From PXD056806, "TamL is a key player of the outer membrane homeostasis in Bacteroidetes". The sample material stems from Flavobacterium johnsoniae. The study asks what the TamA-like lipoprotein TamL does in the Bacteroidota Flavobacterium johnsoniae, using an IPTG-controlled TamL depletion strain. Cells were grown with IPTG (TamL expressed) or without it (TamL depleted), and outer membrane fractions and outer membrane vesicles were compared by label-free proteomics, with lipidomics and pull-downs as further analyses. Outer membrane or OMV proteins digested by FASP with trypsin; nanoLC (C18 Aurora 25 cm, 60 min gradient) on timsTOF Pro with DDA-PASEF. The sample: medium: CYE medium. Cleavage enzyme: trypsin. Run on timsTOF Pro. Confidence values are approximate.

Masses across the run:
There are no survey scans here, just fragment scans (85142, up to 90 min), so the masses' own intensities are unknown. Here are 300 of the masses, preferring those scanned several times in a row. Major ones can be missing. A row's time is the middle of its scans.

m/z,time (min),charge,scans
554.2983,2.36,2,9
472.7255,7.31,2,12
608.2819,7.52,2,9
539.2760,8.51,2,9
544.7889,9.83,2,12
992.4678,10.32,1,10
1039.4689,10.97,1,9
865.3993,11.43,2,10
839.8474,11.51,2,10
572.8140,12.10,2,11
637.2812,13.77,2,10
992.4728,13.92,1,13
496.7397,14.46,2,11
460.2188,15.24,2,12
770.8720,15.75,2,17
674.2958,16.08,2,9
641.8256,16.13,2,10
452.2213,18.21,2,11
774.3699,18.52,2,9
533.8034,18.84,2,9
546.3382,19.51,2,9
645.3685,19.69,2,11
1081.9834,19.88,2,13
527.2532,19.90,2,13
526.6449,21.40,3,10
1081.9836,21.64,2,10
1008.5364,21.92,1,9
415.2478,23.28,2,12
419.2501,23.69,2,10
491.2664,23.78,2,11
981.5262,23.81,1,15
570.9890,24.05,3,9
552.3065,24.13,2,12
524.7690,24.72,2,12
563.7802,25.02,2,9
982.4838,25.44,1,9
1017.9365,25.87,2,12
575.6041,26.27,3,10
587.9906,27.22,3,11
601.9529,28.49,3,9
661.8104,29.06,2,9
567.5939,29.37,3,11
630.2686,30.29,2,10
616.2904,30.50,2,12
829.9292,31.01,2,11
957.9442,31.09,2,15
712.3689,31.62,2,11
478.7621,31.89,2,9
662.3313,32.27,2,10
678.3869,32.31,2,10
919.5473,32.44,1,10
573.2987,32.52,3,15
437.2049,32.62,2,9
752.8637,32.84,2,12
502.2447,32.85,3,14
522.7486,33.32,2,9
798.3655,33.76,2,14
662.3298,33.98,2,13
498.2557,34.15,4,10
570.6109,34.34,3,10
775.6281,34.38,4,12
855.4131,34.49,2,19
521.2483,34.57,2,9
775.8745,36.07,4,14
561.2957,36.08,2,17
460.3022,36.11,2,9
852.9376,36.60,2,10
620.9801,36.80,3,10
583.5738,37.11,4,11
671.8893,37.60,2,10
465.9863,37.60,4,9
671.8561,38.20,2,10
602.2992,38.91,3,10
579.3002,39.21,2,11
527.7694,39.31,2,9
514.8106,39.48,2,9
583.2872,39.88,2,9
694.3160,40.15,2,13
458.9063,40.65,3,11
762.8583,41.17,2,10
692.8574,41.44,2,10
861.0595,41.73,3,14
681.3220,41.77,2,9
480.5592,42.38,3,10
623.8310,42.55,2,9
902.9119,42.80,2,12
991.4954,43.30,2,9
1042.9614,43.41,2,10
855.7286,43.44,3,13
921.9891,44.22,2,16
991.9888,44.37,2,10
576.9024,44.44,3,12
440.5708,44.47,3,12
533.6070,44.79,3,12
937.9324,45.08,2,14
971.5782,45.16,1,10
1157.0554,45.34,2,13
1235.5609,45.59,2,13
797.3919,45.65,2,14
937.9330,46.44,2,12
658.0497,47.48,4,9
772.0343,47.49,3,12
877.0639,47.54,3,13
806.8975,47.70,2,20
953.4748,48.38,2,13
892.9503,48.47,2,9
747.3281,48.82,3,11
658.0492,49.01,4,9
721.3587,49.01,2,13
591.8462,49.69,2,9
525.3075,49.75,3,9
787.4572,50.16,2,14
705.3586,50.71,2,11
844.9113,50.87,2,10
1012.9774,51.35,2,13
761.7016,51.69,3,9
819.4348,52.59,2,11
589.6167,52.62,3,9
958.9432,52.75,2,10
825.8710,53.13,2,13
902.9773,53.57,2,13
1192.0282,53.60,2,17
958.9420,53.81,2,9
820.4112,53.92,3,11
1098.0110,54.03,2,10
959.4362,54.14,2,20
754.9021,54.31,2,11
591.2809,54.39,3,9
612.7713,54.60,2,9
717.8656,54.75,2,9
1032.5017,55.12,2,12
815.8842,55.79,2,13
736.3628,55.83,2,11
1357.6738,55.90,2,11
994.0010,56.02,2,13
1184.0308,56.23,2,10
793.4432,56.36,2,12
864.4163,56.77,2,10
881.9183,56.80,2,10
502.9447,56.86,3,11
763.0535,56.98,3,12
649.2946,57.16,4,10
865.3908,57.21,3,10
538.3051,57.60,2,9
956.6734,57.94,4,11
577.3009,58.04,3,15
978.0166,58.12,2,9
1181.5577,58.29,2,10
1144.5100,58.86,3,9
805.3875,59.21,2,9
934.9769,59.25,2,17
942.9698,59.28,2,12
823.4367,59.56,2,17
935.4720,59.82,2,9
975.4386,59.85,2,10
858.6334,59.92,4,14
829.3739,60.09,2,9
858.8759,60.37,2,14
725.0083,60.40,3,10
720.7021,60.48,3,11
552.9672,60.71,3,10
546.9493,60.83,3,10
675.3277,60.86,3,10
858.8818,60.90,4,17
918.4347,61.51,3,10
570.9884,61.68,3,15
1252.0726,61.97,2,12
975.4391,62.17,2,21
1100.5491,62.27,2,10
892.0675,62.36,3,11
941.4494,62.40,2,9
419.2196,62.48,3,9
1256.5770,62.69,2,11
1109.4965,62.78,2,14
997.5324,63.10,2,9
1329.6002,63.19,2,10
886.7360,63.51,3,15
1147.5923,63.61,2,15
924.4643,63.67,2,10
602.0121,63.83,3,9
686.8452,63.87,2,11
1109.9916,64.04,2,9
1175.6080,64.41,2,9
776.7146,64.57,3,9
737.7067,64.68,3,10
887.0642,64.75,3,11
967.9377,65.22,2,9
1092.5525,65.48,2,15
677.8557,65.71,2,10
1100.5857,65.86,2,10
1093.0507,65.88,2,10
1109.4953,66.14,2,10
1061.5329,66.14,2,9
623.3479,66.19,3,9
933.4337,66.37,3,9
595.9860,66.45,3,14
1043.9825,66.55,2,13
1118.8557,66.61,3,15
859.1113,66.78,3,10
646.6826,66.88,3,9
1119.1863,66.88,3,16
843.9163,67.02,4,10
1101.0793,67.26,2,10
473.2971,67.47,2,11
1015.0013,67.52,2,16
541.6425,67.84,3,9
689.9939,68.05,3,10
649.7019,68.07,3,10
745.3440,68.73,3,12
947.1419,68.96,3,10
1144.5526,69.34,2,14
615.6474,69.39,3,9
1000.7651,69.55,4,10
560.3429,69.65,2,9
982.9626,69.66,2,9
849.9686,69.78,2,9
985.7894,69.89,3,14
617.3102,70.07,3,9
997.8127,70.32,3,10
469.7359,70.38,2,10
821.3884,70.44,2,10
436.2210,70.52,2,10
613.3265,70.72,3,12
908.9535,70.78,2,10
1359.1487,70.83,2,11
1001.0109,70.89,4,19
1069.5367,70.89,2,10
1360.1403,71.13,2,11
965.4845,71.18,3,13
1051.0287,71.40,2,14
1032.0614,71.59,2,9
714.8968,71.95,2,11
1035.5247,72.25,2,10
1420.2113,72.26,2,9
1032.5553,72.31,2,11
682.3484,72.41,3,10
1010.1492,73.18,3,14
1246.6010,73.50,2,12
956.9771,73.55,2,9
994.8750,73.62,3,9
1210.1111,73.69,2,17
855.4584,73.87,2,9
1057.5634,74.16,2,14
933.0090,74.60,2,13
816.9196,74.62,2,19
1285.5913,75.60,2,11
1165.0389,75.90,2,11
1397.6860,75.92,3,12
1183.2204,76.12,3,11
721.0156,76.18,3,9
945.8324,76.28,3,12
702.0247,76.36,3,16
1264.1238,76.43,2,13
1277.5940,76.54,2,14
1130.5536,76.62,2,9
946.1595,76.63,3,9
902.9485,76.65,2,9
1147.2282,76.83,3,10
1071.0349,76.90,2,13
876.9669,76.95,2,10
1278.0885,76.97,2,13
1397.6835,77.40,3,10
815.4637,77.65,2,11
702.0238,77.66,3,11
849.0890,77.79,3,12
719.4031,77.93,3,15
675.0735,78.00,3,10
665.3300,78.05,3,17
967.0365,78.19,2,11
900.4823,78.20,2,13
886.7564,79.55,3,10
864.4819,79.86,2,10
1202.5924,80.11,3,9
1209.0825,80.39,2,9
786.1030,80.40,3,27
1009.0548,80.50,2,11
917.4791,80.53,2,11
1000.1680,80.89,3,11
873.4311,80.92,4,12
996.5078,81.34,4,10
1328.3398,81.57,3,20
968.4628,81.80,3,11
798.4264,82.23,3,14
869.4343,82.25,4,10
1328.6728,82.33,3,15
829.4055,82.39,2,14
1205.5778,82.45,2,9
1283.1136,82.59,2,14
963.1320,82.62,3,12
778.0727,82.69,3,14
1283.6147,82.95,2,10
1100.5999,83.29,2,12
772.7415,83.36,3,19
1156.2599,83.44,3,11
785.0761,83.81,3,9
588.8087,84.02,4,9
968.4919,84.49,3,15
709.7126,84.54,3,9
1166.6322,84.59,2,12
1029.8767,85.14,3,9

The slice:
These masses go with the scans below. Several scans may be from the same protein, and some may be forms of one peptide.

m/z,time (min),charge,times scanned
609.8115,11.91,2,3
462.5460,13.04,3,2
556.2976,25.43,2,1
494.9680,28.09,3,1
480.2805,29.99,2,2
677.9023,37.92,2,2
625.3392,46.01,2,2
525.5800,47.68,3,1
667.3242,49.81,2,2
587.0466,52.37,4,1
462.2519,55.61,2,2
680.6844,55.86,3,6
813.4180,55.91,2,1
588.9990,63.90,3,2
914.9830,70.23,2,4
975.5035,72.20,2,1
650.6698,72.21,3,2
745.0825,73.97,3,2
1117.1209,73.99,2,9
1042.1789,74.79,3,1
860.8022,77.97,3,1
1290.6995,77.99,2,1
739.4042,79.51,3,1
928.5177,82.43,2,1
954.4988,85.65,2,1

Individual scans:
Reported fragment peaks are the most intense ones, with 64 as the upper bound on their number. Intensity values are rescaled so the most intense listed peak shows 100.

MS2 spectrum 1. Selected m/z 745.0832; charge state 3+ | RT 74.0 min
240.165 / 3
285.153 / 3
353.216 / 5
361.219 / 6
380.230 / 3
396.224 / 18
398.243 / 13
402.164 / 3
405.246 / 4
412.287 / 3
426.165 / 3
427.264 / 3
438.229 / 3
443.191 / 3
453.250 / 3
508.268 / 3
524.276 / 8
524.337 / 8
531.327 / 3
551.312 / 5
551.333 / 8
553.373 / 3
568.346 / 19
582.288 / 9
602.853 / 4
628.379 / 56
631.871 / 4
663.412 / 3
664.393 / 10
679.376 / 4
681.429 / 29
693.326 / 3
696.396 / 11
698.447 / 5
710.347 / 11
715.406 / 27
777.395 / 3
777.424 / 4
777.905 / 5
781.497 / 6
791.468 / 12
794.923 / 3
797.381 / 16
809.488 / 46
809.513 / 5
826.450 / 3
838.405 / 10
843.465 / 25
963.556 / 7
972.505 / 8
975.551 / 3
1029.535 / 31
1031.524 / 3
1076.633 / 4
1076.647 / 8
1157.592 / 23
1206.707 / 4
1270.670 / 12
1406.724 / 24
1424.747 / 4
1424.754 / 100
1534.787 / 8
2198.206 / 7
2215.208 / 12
Assignment: QGVIGLIQPGLQGEQSPGLSVR (0.99)
Protein: Type 2A encapsulin shell protein SrpI-like domain-containing protein (SAMN05444388_102184, A0A1M5IPY1)
Ion assignments: 285.153 -> b3 | 361.219 -> y3 | 380.230 -> b4-H2O | 396.224 -> internal IQPG | 398.243 -> b4 | 402.164 -> internal GEQS | 438.229 -> b5-NH3 | 443.191 -> internal QGEQ | 531.327 -> y5 | 551.312 -> b6-NH3 | 568.346 -> b6 | 582.288 -> internal PGLQGE | 628.379 -> y6 | 663.412 -> b7-H2O | 664.393 -> b7-NH3 | 681.429 -> b7 | 715.406 -> y7 | 781.497 -> a8 | 791.468 -> b8-H2O | 809.488 -> b8 | 826.450 -> y8-NH3 | 843.465 -> y8 | 963.556 -> b10 | 972.505 -> y9 | 1029.535 -> y10 | 1076.647 -> b11 | 1157.592 -> y11 | 1270.670 -> y12 | 1406.724 -> y14-H2O | 1424.747 -> y14 | 1534.787 -> y15-H2O

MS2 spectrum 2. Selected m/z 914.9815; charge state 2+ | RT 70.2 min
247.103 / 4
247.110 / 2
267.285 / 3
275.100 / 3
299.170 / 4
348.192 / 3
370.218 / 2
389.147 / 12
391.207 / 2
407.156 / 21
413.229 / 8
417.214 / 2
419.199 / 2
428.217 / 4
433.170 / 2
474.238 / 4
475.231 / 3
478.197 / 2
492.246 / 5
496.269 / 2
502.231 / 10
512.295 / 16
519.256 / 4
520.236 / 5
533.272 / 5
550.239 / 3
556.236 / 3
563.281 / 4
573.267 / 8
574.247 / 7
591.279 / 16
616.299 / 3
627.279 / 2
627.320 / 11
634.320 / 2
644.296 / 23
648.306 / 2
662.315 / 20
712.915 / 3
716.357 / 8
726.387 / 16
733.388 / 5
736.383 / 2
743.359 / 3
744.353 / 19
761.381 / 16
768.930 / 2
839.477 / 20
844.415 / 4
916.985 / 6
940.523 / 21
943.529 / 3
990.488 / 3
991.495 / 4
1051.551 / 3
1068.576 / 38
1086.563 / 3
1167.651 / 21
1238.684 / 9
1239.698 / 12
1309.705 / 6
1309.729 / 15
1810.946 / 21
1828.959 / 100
Assignment: EYNLAAVQTIVDVHTR (0.99)
Protein: Type 2A encapsulin shell protein SrpI-like domain-containing protein (SAMN05444388_102184, A0A1M5IPY1)
Ion assignments: 275.100 -> b2-H2O | 299.170 -> internal NLA | 389.147 -> b3-H2O | 407.156 -> b3 | 413.229 -> y3 | 492.246 -> a4 | 502.231 -> b4-H2O | 512.295 -> y4 | 520.236 -> b4 | 563.281 -> a5 | 573.267 -> b5-H2O | 574.247 -> b5-NH3 | 591.279 -> b5 | 627.320 -> y5 | 634.320 -> a6 | 644.296 -> b6-H2O | 662.315 -> b6 | 726.387 -> y6 | 733.388 -> a7 | 744.353 -> b7-NH3 | 761.381 -> b7 | 768.930 -> y14 2+ | 839.477 -> y7 | 940.523 -> y8 | 990.488 -> b9 | 991.495 -> b9 M+1 | 1051.551 -> y9-NH3 | 1068.576 -> y9 | 1086.563 -> b10-NH3 | 1167.651 -> y10 | 1238.684 -> y11 | 1239.698 -> y11 M+1 | 1309.729 -> y12 | 1828.959 -> precursor

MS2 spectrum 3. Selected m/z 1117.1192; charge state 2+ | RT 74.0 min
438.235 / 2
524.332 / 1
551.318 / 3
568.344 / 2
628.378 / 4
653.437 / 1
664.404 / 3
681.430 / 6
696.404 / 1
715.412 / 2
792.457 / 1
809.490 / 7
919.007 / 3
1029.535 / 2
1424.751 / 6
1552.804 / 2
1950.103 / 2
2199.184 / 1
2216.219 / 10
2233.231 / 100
The same neutral mass as scan 1, in a different charge state and at about the same time. Recurring here: scan 1's b6, b7, b8, y6, y7, y10 and y14.
Assignment: QGVIGLIQPGLQGEQSPGLSVR (0.90)
Protein: Type 2A encapsulin shell protein SrpI-like domain-containing protein (SAMN05444388_102184, A0A1M5IPY1)
Ion assignments: 438.235 -> b5-NH3 | 551.318 -> b6-NH3 | 568.344 -> b6 | 628.378 -> y6 | 653.437 -> a7 | 664.404 -> b7-NH3 | 681.430 -> b7 | 715.412 -> y7 | 792.457 -> b8-NH3 | 809.490 -> b8 | 1029.535 -> y10 | 1424.751 -> y14 | 1552.804 -> y15 | 2233.231 -> precursor

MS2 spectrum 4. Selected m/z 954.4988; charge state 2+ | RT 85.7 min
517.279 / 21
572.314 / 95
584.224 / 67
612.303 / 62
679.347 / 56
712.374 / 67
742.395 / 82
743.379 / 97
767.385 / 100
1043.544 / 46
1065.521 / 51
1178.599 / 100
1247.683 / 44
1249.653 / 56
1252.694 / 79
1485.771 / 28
Assignment: (-17.03)-QSLLFSALEAVSYNINR (0.90)
Protein: Phenylalanine--tRNA ligase beta subunit (pheT, A5FFM8)
Ion assignments: 572.314 -> b5 | 679.347 -> y5 | 712.374 -> b7-H2O | 742.395 -> y13 2+ | 1043.544 -> b10 | 1065.521 -> y9 | 1178.599 -> y10 | 1249.653 -> y11

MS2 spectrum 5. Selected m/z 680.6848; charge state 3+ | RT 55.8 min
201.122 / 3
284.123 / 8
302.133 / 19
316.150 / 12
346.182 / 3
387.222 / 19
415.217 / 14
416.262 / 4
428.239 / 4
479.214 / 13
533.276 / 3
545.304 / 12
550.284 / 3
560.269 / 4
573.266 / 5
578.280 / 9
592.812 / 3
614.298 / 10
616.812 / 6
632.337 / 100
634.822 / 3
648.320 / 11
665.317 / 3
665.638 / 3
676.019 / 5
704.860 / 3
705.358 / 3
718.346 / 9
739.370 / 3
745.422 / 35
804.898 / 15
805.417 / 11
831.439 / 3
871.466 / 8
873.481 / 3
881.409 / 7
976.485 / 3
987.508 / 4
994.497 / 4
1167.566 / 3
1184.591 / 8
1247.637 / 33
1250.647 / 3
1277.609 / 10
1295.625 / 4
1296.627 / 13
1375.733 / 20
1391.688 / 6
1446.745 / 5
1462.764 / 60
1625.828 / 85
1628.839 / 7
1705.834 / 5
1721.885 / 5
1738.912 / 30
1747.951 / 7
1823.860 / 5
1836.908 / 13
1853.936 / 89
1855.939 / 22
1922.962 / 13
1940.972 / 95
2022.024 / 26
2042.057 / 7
Assignment: VSDLYSKPYNQISEQLR (0.99)
Protein: Type 2A encapsulin shell protein SrpI-like domain-containing protein (SAMN05444388_102184, A0A1M5IPY1)
Ion assignments: 201.122 -> internal IS | 284.123 -> b3-H2O | 302.133 -> b3 | 316.150 -> internal SDL | 387.222 -> a4 | 415.217 -> b4 | 416.262 -> y3 | 428.239 -> y7-H2O 2+ | 479.214 -> internal SDLY | 545.304 -> y4 | 550.284 -> a5 | 560.269 -> b5-H2O | 578.280 -> b5 | 632.337 -> y5 | 648.320 -> b11 2+ | 665.317 -> b6 | 704.860 -> b12 2+ | 705.358 -> b12 2+ M+1 | 739.370 -> b13-H2O 2+ | 745.422 -> y6 | 804.898 -> y13-NH3 2+ | 873.481 -> y7 | 1167.566 -> b10 | 1247.637 -> y10 | 1277.609 -> b11-H2O | 1295.625 -> b11 | 1375.733 -> y11 | 1391.688 -> b12-NH3 | 1462.764 -> y12 | 1625.828 -> y13 | 1721.885 -> y14-NH3 | 1738.912 -> y14 | 1836.908 -> y15-NH3 | 1853.936 -> y15 | 1922.962 -> y16-H2O | 1940.972 -> y16

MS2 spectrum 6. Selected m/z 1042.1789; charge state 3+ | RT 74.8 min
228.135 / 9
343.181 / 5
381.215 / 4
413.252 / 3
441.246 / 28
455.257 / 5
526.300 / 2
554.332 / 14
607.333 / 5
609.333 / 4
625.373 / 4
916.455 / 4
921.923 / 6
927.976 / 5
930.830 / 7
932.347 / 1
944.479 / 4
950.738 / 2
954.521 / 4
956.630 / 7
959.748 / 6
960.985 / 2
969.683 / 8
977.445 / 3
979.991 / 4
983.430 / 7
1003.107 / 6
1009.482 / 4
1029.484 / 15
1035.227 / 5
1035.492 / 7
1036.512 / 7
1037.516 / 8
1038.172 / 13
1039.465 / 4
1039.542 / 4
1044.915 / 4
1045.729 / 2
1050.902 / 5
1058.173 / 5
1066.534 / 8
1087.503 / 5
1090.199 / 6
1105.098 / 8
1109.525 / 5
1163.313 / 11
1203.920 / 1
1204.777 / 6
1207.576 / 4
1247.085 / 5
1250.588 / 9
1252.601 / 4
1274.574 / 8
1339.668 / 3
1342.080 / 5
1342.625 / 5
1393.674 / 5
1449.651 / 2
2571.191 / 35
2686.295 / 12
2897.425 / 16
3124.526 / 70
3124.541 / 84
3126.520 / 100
Assignment: VQNVIASQLNSQGFHEMMANSLTTAAYAK (0.90)
Protein: Phenylalanine--tRNA ligase beta subunit (pheT, A5FFM8)
Ion assignments: 228.135 -> b2 | 381.215 -> y3 | 413.252 -> a4 | 441.246 -> b4 | 554.332 -> b5 | 625.373 -> b6 | 921.923 -> y17 2+ | 977.445 -> y18-NH3 2+ | 1029.484 -> y19 2+ | 1036.512 -> precursor-NH3 3+ | 1039.542 -> y10 | 1250.588 -> y23 2+ | 1342.625 -> y25 2+ | 2571.191 -> y24 | 2897.425 -> y27 | 3124.526 -> precursor

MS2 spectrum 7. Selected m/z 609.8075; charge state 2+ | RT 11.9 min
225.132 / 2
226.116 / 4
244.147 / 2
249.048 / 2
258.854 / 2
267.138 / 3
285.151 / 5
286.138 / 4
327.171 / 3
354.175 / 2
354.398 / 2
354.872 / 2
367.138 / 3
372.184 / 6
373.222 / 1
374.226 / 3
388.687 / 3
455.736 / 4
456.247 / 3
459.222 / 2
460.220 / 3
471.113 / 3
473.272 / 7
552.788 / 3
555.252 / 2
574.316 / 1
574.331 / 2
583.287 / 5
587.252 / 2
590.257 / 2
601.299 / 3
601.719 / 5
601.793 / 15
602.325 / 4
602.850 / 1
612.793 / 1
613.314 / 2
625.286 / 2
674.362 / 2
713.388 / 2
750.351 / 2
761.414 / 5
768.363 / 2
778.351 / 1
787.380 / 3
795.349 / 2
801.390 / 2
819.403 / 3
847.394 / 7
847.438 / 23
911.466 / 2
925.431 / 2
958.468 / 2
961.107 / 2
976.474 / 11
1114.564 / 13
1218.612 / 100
Assignment: NKESWTTPQK (0.99)
Protein: Phenylalanine--tRNA ligase beta subunit (pheT, A5FFM8)
Ion assignments: 225.132 -> b2-H2O | 226.116 -> b2-NH3 | 354.175 -> b3-H2O | 372.184 -> b3 | 456.247 -> y4-NH3 | 459.222 -> b4 | 473.272 -> y4 | 552.788 -> y9 2+ | 574.316 -> y5 | 601.299 -> precursor-NH3 2+ | 819.403 -> a7 | 847.394 -> b7 | 847.438 -> y7 | 958.468 -> y8-H2O | 976.474 -> y8 | 1218.612 -> precursor

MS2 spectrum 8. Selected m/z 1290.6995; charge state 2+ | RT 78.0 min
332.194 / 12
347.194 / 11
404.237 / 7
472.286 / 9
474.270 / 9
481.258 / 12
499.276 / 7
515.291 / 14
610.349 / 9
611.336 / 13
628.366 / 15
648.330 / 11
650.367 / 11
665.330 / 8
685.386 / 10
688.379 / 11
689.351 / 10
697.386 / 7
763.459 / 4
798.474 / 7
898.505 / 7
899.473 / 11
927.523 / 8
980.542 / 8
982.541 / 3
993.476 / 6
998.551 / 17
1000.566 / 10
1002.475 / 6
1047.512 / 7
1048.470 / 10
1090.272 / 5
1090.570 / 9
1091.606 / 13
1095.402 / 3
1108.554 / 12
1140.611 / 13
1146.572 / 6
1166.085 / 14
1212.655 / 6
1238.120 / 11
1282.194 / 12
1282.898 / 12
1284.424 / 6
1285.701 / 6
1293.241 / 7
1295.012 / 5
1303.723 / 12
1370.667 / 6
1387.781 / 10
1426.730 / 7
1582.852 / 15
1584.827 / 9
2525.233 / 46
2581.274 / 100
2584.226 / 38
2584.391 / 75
Assignment: VTTVNIGLEAPVQIVC(+57.02)GAANVAAGQK (0.90)
Protein: Phenylalanine--tRNA ligase beta subunit (pheT, A5FFM8)
Ion assignments: 332.194 -> y3 | 474.270 -> y5 | 515.291 -> b5 | 610.349 -> b6-H2O | 611.336 -> b6-NH3 | 628.366 -> b6 | 685.386 -> b7 | 798.474 -> b8 | 927.523 -> b9 | 980.542 -> b10-H2O | 998.551 -> b10 | 1090.570 -> y22 2+ | 1282.194 -> precursor-NH3 2+ | 1582.852 -> y16

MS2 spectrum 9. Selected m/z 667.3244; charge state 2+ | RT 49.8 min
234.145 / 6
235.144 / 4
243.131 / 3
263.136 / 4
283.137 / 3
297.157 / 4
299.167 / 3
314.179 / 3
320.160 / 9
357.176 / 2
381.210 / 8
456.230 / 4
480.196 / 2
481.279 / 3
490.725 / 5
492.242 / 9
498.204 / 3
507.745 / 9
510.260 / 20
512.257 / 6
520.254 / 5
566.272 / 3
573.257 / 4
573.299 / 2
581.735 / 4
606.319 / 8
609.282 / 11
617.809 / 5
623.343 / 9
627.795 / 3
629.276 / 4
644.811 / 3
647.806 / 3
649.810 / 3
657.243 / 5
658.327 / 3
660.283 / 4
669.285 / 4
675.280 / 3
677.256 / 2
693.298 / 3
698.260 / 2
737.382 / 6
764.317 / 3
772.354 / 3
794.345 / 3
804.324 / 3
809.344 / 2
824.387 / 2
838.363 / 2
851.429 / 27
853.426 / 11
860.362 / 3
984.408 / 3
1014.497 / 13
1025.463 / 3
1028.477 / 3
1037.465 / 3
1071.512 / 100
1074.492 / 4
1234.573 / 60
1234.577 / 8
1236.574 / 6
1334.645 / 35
Assignment: VYGYNNIEFSK (0.99)
Protein: Phenylalanine--tRNA ligase beta subunit (pheT, A5FFM8)
Ion assignments: 234.145 -> y2 | 235.144 -> a2 | 263.136 -> b2 | 320.160 -> b3 | 357.176 -> internal NIE | 381.210 -> y3 | 492.242 -> y4-H2O | 507.745 -> y8 2+ | 510.260 -> y4 | 606.319 -> y5-NH3 | 609.282 -> y10-NH3 2+ | 623.343 -> y5 | 658.327 -> precursor-H2O 2+ | 693.298 -> b6-H2O | 737.382 -> y6 | 824.387 -> b7 | 851.429 -> y7 | 1014.497 -> y8 | 1071.512 -> y9 | 1234.573 -> y10

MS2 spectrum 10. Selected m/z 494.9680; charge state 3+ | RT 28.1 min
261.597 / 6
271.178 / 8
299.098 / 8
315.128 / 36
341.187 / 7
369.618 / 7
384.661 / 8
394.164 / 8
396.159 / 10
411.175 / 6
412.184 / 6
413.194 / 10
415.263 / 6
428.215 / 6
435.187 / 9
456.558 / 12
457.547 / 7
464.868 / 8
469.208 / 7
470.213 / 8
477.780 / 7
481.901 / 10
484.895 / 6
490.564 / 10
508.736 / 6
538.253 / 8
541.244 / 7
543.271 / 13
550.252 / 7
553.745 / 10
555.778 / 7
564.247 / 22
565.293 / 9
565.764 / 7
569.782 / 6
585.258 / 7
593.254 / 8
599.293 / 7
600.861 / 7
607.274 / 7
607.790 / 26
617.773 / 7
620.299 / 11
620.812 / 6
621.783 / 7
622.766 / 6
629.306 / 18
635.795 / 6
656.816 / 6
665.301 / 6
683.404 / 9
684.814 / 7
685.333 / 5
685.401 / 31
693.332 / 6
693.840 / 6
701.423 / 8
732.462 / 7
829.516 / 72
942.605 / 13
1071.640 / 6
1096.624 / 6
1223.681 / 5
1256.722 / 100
Assignment: IIGQEIPKDTIKK (0.99)
Protein: Phenylalanine--tRNA ligase beta subunit (pheT, A5FFM8)
Ion assignments: 315.128 -> internal GQE | 415.263 -> y7 2+ | 428.215 -> internal IGQE | 685.401 -> y12 2+ | 732.462 -> y6 | 829.516 -> y7 | 942.605 -> y8 | 1071.640 -> y9 | 1256.722 -> y11

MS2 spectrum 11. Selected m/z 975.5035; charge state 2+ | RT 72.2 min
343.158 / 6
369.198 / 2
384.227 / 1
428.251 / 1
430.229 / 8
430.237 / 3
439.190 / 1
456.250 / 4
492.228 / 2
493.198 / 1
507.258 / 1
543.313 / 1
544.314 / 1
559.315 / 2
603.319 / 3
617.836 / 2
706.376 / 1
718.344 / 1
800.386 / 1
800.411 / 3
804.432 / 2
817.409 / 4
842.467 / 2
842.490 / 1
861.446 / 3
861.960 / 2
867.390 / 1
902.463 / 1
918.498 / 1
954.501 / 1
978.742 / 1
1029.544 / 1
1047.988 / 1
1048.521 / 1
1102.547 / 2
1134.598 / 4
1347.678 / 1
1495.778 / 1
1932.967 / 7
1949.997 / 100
Assignment: DINLFDVYQGNKLPEGK (0.99)
Protein: Phenylalanine--tRNA ligase beta subunit (pheT, A5FFM8)
Ion assignments: 343.158 -> b3 | 428.251 -> a4 | 430.229 -> y4 | 456.250 -> b4 | 543.313 -> y5 | 603.319 -> b5 | 718.344 -> b6 | 800.386 -> b7-NH3 | 800.411 -> b14-H2O 2+ | 804.432 -> y14 2+ | 817.409 -> b7 | 842.467 -> y8 | 861.446 -> y15 2+ | 902.463 -> b16 2+ | 1347.678 -> y12 | 1949.997 -> precursor

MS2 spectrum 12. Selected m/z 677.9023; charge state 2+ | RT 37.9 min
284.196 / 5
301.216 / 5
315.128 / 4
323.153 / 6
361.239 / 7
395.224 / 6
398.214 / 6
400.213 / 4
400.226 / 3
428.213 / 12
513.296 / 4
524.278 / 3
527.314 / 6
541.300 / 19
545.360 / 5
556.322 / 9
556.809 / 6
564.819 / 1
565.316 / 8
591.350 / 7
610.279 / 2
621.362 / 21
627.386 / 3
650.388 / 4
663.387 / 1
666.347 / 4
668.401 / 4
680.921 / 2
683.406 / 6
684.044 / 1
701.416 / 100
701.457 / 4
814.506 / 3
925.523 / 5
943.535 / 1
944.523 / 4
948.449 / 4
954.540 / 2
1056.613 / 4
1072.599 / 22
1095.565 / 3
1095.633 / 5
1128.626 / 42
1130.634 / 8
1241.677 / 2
Compared with scan 10, the neutral mass is about 128.09 Da lighter. Moved by the same mass, divided by the ion's charge: scan 10's y7 to 701.416 (y6 here), y8 to 814.506 (y7 here), y9 to 943.535 (y8 here), y11 to 1128.626 (y10 here), y12 2+ to 621.362 (y11 2+ here).
Assignment: IIGQEIPKDTIK (0.99)
Protein: Phenylalanine--tRNA ligase beta subunit (pheT, A5FFM8)
Ion assignments: 284.196 -> b3 | 315.128 -> internal GQE | 361.239 -> y3 | 395.224 -> b4-NH3 | 428.213 -> internal IGQE | 524.278 -> b5-NH3 | 541.300 -> b5 | 564.819 -> y10 2+ | 621.362 -> y11 2+ | 683.406 -> y6-H2O | 701.416 -> y6 | 814.506 -> y7 | 925.523 -> y8-H2O | 943.535 -> y8 | 1128.626 -> y10

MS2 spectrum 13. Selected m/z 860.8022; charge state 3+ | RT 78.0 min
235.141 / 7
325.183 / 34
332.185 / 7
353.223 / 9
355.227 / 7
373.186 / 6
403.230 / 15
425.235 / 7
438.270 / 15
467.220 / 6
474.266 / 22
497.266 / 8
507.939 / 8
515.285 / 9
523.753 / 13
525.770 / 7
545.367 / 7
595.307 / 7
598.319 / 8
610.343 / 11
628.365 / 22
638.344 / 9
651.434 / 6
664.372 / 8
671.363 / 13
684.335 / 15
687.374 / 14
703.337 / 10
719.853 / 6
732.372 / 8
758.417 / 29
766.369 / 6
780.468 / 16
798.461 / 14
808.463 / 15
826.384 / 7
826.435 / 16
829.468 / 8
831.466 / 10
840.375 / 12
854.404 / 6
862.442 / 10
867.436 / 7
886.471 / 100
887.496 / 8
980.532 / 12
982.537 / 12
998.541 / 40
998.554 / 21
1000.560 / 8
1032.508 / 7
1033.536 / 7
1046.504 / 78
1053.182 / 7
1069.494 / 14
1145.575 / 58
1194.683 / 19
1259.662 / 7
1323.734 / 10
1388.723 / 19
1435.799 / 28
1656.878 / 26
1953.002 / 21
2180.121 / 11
Same neutral mass as scan 8, at another charge and at about the same time. Recurring here: scan 8's b5, b6, b8, b10 and y5.
Assignment: VTTVNIGLEAPVQIVC(+57.02)GAANVAAGQK (0.99)
Protein: Phenylalanine--tRNA ligase beta subunit (pheT, A5FFM8)
Ion assignments: 403.230 -> y4 | 438.270 -> internal PVQI | 474.266 -> y5 | 497.266 -> b5-H2O | 515.285 -> b5 | 523.753 -> y11 2+ | 628.365 -> b6 | 687.374 -> y7 | 758.417 -> y8 | 780.468 -> b8-H2O | 798.461 -> b8 | 829.468 -> y9 | 886.471 -> y10 | 980.532 -> b10-H2O | 998.554 -> b10 | 1033.536 -> y21 2+ | 1046.504 -> y11 | 1145.575 -> y12 | 1194.683 -> b12 | 1435.799 -> b14 | 1953.002 -> y20 | 2180.121 -> y22

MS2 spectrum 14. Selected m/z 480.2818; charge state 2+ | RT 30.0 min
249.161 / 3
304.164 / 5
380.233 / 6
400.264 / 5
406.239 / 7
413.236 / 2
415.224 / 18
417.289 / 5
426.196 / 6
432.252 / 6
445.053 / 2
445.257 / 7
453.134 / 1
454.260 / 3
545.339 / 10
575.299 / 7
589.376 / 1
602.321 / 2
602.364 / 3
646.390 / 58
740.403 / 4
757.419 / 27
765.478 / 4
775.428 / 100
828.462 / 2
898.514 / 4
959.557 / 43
Assignment: AIETIKER (0.99)
Protein: Type 2A encapsulin shell protein SrpI-like domain-containing protein (SAMN05444388_102184, A0A1M5IPY1)
Ion assignments: 304.164 -> y2 | 415.224 -> b4 | 432.252 -> y3 | 545.339 -> y4 | 646.390 -> y5 | 757.419 -> y6-H2O | 775.428 -> y6 | 959.557 -> precursor

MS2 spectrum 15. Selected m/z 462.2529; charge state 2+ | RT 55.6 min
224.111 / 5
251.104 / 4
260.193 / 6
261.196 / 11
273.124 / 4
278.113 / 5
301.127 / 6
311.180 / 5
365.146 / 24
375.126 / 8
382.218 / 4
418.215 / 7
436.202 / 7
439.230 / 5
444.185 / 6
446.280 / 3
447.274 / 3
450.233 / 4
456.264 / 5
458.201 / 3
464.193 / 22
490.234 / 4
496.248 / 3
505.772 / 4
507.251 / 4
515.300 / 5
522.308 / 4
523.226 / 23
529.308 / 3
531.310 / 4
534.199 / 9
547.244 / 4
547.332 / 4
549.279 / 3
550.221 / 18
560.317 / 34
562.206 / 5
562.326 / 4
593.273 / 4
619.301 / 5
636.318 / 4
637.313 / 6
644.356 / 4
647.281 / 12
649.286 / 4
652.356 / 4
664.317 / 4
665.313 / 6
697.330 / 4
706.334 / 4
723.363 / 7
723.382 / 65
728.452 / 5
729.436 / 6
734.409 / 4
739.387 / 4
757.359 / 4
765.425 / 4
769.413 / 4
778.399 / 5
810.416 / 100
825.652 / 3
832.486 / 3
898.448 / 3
Assignment: ISYNWLK (0.98)
Protein: Phenylalanine--tRNA ligase beta subunit (pheT, A5FFM8)
Ion assignments: 260.193 -> y2 | 365.146 -> internal SYN | 446.280 -> y3 | 464.193 -> internal YNW | 560.317 -> y4 | 636.318 -> a5 | 647.281 -> b5-NH3 | 664.317 -> b5 | 723.382 -> y5 | 810.416 -> y6

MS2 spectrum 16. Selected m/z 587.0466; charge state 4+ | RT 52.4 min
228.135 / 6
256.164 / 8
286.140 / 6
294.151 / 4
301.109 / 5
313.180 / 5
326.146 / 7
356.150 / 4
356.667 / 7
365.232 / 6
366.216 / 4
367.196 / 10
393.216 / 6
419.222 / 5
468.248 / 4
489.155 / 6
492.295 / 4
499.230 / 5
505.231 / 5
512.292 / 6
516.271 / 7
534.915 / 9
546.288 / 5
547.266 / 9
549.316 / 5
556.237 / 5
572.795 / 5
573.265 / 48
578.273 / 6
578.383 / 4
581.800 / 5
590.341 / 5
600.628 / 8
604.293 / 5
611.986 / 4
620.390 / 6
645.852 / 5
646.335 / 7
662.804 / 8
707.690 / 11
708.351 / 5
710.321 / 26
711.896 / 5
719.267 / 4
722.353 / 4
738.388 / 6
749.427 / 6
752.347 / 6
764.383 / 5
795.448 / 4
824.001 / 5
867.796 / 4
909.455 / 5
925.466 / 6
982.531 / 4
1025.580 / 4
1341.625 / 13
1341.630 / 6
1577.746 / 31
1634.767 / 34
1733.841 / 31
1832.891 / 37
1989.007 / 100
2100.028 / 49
Assignment: GGLEGVVVGHVLTC(+57.02)EKHPDADR (0.90)
Protein: Phenylalanine--tRNA ligase beta subunit (pheT, A5FFM8)
Ion assignments: 228.135 -> b3 | 256.164 -> internal GVV | 286.140 -> internal EGV | 556.237 -> y5-NH3 | 572.795 -> y21 4+ | 573.265 -> y5 | 662.804 -> y11-NH3 2+ | 710.321 -> y6 | 1341.625 -> y11 | 1577.746 -> y13 | 1634.767 -> y14 | 1733.841 -> y15 | 1832.891 -> y16 | 1989.007 -> y18 | 2100.028 -> y19-H2O

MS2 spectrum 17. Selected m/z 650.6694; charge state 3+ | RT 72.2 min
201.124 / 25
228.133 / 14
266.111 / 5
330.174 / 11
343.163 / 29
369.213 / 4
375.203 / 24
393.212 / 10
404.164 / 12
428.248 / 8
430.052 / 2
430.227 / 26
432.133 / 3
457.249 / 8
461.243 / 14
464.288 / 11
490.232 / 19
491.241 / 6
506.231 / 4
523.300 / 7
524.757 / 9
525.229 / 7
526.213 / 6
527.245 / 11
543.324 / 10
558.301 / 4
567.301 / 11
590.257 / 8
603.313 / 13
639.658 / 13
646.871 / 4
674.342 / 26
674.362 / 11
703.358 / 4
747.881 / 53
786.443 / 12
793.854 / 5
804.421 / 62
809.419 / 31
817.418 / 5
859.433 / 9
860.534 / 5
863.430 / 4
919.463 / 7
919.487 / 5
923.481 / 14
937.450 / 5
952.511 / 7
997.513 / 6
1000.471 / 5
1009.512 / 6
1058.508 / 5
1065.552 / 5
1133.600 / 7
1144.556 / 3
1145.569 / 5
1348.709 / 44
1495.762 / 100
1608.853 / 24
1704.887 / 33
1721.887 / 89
Same neutral mass as scan 11, at another charge and at about the same time. Shared peaks include scan 11's b3, b5, b7, y4, y5 and y14 2+.
Assignment: DINLFDVYQGNKLPEGK (0.99)
Protein: Phenylalanine--tRNA ligase beta subunit (pheT, A5FFM8)
Ion assignments: 201.124 -> a2 | 228.133 -> internal IN | 343.163 -> b3 | 375.203 -> internal NLF | 430.227 -> y4 | 490.232 -> internal NLFD | 543.324 -> y5 | 558.301 -> y10-H2O 2+ | 567.301 -> y10 2+ | 603.313 -> b5 | 674.342 -> y12 2+ | 747.881 -> y13 2+ | 804.421 -> y14 2+ | 809.419 -> b14 2+ | 817.418 -> b7 | 952.511 -> y9-H2O | 1133.600 -> y10 | 1704.887 -> y15-NH3 | 1721.887 -> y15

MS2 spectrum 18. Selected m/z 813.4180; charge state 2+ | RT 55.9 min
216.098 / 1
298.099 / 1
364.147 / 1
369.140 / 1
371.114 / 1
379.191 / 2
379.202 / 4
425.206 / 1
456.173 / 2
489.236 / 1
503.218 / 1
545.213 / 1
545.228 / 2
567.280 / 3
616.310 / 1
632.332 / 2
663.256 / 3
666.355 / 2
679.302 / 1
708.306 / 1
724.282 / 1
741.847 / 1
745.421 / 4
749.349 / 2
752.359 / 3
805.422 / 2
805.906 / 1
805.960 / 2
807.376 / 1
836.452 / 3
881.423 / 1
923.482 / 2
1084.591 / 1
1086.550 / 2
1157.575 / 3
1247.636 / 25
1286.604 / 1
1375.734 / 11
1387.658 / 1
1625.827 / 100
Relative to scan 5, the neutral mass is about 414.21 Da lighter. Recurring here: scan 5's y5, y6, y10 and y11. Shifted by that mass: that scan's b11 to 881.423 (b7 here).
Assignment: YSKPYNQISEQLR (0.55)
Protein: Type 2A encapsulin shell protein SrpI-like domain-containing protein (SAMN05444388_102184, A0A1M5IPY1), if the peptide is right
Ion assignments: 379.202 -> b3 | 489.236 -> b8-NH3 2+ | 567.280 -> y9-NH3 2+ | 616.310 -> internal PYNQI | 632.332 -> y5 | 745.421 -> y6 | 881.423 -> b7 | 1247.636 -> y10 | 1375.734 -> y11 | 1625.827 -> precursor

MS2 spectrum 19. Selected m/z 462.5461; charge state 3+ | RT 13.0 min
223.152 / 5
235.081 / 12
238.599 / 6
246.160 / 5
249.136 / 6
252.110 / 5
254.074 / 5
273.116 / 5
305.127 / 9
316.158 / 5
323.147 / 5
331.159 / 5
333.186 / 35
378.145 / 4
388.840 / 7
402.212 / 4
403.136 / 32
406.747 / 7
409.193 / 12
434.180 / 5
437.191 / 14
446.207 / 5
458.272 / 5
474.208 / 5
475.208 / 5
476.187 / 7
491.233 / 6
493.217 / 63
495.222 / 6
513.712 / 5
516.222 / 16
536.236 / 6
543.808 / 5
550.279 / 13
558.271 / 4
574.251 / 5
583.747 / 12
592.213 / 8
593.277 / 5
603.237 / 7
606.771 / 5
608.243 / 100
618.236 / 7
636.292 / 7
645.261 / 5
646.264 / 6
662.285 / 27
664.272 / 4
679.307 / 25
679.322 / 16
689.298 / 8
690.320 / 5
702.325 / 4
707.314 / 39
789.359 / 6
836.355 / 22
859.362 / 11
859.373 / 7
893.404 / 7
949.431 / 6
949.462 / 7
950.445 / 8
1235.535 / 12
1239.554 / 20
Assignment: NANHIEVDC(+57.02)SAR (0.99)
Protein: Type 2A encapsulin shell protein SrpI-like domain-containing protein (SAMN05444388_102184, A0A1M5IPY1)
Ion assignments: 238.599 -> y4-NH3 2+ | 246.160 -> y2 | 252.110 -> internal NH | 316.158 -> y3-NH3 | 323.147 -> internal ANH | 331.159 -> b6-H2O 2+ | 333.186 -> y3 | 409.193 -> a4 | 437.191 -> b4 | 475.208 -> y4-H2O | 476.187 -> y4-NH3 | 493.217 -> y4 | 550.279 -> b5 | 608.243 -> y5 | 636.292 -> y11 2+ | 662.285 -> b6-NH3 | 679.322 -> b6 | 689.298 -> y6-H2O | 707.314 -> y6 | 836.355 -> y7 | 893.404 -> b8 | 949.431 -> y8

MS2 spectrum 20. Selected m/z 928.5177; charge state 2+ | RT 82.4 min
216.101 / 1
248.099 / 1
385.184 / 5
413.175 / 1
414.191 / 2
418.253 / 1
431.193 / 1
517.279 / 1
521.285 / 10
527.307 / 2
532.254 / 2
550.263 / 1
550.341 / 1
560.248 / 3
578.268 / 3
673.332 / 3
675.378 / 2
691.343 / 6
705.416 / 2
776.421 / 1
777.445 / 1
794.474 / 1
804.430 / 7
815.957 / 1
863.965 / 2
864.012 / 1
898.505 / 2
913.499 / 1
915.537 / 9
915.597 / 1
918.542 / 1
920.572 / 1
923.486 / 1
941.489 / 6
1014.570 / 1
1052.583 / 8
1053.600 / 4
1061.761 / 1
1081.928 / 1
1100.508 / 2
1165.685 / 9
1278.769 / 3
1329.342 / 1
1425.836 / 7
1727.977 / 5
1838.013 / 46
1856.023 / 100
Assignment: EPGFFLLHPLAIAAFGR (0.90)
Protein: Type 2A encapsulin shell protein SrpI-like domain-containing protein (SAMN05444388_102184, A0A1M5IPY1)
Ion assignments: 413.175 -> b4-H2O | 431.193 -> b4 | 521.285 -> y5 | 550.263 -> a5 | 560.248 -> b5-H2O | 578.268 -> b5 | 673.332 -> b6-H2O | 691.343 -> b6 | 705.416 -> y7 | 804.430 -> b7 | 898.505 -> y9-NH3 | 913.499 -> a8 | 915.537 -> y9 | 923.486 -> b8-H2O | 941.489 -> b8 | 1052.583 -> y10 | 1165.685 -> y11 | 1278.769 -> y12 | 1425.836 -> y13 | 1856.023 -> precursor

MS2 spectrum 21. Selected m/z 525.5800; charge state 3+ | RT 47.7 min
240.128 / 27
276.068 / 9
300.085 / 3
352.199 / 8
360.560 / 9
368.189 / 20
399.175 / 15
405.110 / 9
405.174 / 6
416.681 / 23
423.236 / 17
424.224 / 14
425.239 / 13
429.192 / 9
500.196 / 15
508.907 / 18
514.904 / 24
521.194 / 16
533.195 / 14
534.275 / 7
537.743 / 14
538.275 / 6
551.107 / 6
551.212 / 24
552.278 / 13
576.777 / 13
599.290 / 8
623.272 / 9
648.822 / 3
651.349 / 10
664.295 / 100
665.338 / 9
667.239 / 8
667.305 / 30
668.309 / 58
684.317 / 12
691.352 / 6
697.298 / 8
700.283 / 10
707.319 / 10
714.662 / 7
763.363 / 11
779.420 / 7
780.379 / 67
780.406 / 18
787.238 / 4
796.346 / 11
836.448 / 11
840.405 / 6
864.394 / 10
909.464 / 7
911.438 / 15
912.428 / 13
Assignment: TLHAEDLMIC(+57.02)DEK (0.99)
Protein: Phenylalanine--tRNA ligase beta subunit (pheT, A5FFM8)
Ion assignments: 352.199 -> b3 | 405.110 -> internal C(+57.02)DE | 423.236 -> b4 | 551.212 -> y4 | 552.278 -> b5 | 664.295 -> y5 | 667.305 -> b6 | 911.438 -> b8

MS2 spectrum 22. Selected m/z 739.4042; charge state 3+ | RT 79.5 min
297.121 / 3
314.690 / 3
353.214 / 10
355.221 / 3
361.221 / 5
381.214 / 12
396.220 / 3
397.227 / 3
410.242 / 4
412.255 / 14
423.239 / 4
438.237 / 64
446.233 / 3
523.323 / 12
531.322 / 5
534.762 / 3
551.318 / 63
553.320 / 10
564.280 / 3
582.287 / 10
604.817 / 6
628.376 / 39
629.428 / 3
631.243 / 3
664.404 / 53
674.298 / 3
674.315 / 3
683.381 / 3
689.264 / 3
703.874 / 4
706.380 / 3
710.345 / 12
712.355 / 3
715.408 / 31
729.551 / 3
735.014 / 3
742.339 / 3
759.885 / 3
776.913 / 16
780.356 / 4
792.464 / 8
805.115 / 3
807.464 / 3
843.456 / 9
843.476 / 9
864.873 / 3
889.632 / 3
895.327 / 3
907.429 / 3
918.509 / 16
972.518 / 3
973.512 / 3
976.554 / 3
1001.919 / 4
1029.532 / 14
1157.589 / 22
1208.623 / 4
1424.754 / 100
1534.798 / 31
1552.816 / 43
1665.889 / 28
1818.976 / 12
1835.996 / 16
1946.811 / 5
Against scan 3, the neutral mass is about 17.03 Da lighter. Recurring here: that scan's y6, y7, y10, y14 and y15. Moved by the same mass: scan 3's b6 to 551.318, b7 to 664.404, b8 to 792.464.
Assignment: (-17.03)-QGVIGLIQPGLQGEQSPGLSVR (0.99)
Protein: Type 2A encapsulin shell protein SrpI-like domain-containing protein (SAMN05444388_102184, A0A1M5IPY1)
Ion assignments: 314.690 -> y6 2+ | 361.221 -> y3 | 381.214 -> b4 | 410.242 -> a5 | 412.255 -> internal GLIQ | 438.237 -> b5 | 523.323 -> a6 | 531.322 -> y5 | 551.318 -> b6 | 582.287 -> internal PGLQGE | 628.376 -> y6 | 664.404 -> b7 | 703.874 -> y14-H2O 2+ | 715.408 -> y7 | 776.913 -> y15 2+ | 792.464 -> b8 | 843.476 -> y8 | 918.509 -> y18 2+ | 972.518 -> y9 | 1029.532 -> y10 | 1157.589 -> y11 | 1424.754 -> y14 | 1534.798 -> y15-H2O | 1552.816 -> y15 | 1665.889 -> y16 | 1818.976 -> y18-NH3 | 1835.996 -> y18

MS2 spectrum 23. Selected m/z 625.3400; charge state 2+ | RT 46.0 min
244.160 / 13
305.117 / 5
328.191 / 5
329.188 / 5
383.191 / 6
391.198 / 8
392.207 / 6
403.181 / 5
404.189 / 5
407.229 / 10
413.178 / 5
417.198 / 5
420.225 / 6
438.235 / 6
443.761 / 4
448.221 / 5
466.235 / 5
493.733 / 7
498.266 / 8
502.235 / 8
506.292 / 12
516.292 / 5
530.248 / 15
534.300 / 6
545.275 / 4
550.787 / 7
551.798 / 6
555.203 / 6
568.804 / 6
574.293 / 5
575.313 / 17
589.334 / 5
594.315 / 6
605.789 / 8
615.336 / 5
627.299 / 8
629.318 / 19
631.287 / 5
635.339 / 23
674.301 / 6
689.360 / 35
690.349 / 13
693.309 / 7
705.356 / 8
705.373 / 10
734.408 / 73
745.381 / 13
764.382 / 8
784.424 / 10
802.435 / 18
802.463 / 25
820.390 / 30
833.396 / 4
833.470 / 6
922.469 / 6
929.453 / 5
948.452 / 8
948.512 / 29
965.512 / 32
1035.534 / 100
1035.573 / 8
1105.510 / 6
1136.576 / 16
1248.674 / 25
Assignment: ITSDVVEVYPK (0.99)
Protein: Phenylalanine--tRNA ligase beta subunit (pheT, A5FFM8)
Ion assignments: 403.181 -> internal TSDV | 407.229 -> y3 | 417.198 -> b4 | 506.292 -> y4 | 615.336 -> b6 | 635.339 -> y5 | 734.408 -> y6 | 833.470 -> y7 | 948.512 -> y8 | 1035.534 -> y9 | 1136.576 -> y10

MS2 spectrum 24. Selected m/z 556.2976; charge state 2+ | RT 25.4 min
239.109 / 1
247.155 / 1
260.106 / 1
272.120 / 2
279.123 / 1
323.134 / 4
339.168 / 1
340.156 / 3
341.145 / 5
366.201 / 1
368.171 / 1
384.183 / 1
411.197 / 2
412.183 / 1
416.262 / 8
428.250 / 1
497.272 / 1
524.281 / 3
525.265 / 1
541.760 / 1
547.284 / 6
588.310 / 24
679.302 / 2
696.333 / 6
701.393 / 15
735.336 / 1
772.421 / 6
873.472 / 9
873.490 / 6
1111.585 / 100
Assignment: no confident match

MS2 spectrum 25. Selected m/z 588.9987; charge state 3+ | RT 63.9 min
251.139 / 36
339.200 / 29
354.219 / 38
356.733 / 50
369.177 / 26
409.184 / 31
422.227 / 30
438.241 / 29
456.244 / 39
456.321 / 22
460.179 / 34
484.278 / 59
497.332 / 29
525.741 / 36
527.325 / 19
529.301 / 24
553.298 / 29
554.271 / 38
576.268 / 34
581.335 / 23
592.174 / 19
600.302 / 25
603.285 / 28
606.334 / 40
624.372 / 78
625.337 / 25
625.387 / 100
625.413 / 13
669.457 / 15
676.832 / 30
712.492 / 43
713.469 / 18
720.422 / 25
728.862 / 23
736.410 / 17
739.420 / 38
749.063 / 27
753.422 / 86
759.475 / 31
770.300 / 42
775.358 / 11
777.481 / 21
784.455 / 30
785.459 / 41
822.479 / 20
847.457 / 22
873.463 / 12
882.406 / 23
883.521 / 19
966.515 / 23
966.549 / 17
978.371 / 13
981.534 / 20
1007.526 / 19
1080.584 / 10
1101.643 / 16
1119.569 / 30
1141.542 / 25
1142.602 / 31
Assignment: TLKIDVNVEEPALAPR (0.90)
Protein: Phenylalanine--tRNA ligase beta subunit (pheT, A5FFM8)
Ion assignments: 456.321 -> b4 | 527.325 -> y5 | 624.372 -> y6 | 753.422 -> y7 | 784.455 -> b7 | 883.521 -> b8 | 981.534 -> y9

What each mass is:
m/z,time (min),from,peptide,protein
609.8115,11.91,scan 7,NKESWTTPQK,pheT
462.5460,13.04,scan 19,NANHIEVDC(+57.02)SAR,Type 2A encapsulin shell protein SrpI-like domain-containing protein (A0A1M5IPY1)
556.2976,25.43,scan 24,no label,-
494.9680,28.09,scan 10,IIGQEIPKDTIKK,pheT
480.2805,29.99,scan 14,AIETIKER,Type 2A encapsulin shell protein SrpI-like domain-containing protein (A0A1M5IPY1)
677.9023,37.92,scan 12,IIGQEIPKDTIK,pheT
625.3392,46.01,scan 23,ITSDVVEVYPK,pheT
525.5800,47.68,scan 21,TLHAEDLMIC(+57.02)DEK,pheT
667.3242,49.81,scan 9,VYGYNNIEFSK,pheT
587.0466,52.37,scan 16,GGLEGVVVGHVLTC(+57.02)EKHPDADR,pheT
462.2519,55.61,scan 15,ISYNWLK,pheT
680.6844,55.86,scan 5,VSDLYSKPYNQISEQLR,Type 2A encapsulin shell protein SrpI-like domain-containing protein (A0A1M5IPY1)
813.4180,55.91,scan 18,YSKPYNQISEQLR (uncertain),"Type 2A encapsulin shell protein SrpI-like domain-containing protein (A0A1M5IPY1), if the peptide is right"
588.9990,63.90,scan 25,TLKIDVNVEEPALAPR,pheT
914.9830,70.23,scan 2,EYNLAAVQTIVDVHTR,Type 2A encapsulin shell protein SrpI-like domain-containing protein (A0A1M5IPY1)
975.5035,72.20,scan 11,DINLFDVYQGNKLPEGK,pheT
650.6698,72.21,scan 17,DINLFDVYQGNKLPEGK,pheT
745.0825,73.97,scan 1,QGVIGLIQPGLQGEQSPGLSVR,Type 2A encapsulin shell protein SrpI-like domain-containing protein (A0A1M5IPY1)
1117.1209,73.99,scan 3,QGVIGLIQPGLQGEQSPGLSVR,Type 2A encapsulin shell protein SrpI-like domain-containing protein (A0A1M5IPY1)
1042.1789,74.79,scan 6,VQNVIASQLNSQGFHEMMANSLTTAAYAK,pheT
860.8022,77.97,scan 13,VTTVNIGLEAPVQIVC(+57.02)GAANVAAGQK,pheT
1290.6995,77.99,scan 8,VTTVNIGLEAPVQIVC(+57.02)GAANVAAGQK,pheT
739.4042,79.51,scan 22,(-17.03)-QGVIGLIQPGLQGEQSPGLSVR,Type 2A encapsulin shell protein SrpI-like domain-containing protein (A0A1M5IPY1)
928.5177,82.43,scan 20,EPGFFLLHPLAIAAFGR,Type 2A encapsulin shell protein SrpI-like domain-containing protein (A0A1M5IPY1)
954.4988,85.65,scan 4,(-17.03)-QSLLFSALEAVSYNINR,pheT

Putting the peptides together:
- Scans 1, 2, 3, 5, 14, 19, 20 and 22: 6 peptides of Type 2A encapsulin shell protein SrpI-like domain-containing protein (SAMN05444388_102184, A0A1M5IPY1). These scans cover residues 58-69, 87-119, 121-128, 173-189 and 241-262 of its 306 residues. Scan 18 may belong here too.
- Scans 4, 6, 7, 8, 9, 10, 11, 12, 13, 15, 16, 17, 21, 23 and 25: 13 peptides of Phenylalanine--tRNA ligase beta subunit (pheT, A5FFM8). These scans cover residues 3-9, 43-64, 67-92, 214-229, 309-321, 401-411, 428-440, 481-491, 508-536, 562-578, 614-623 and 749-765 of its 806 residues.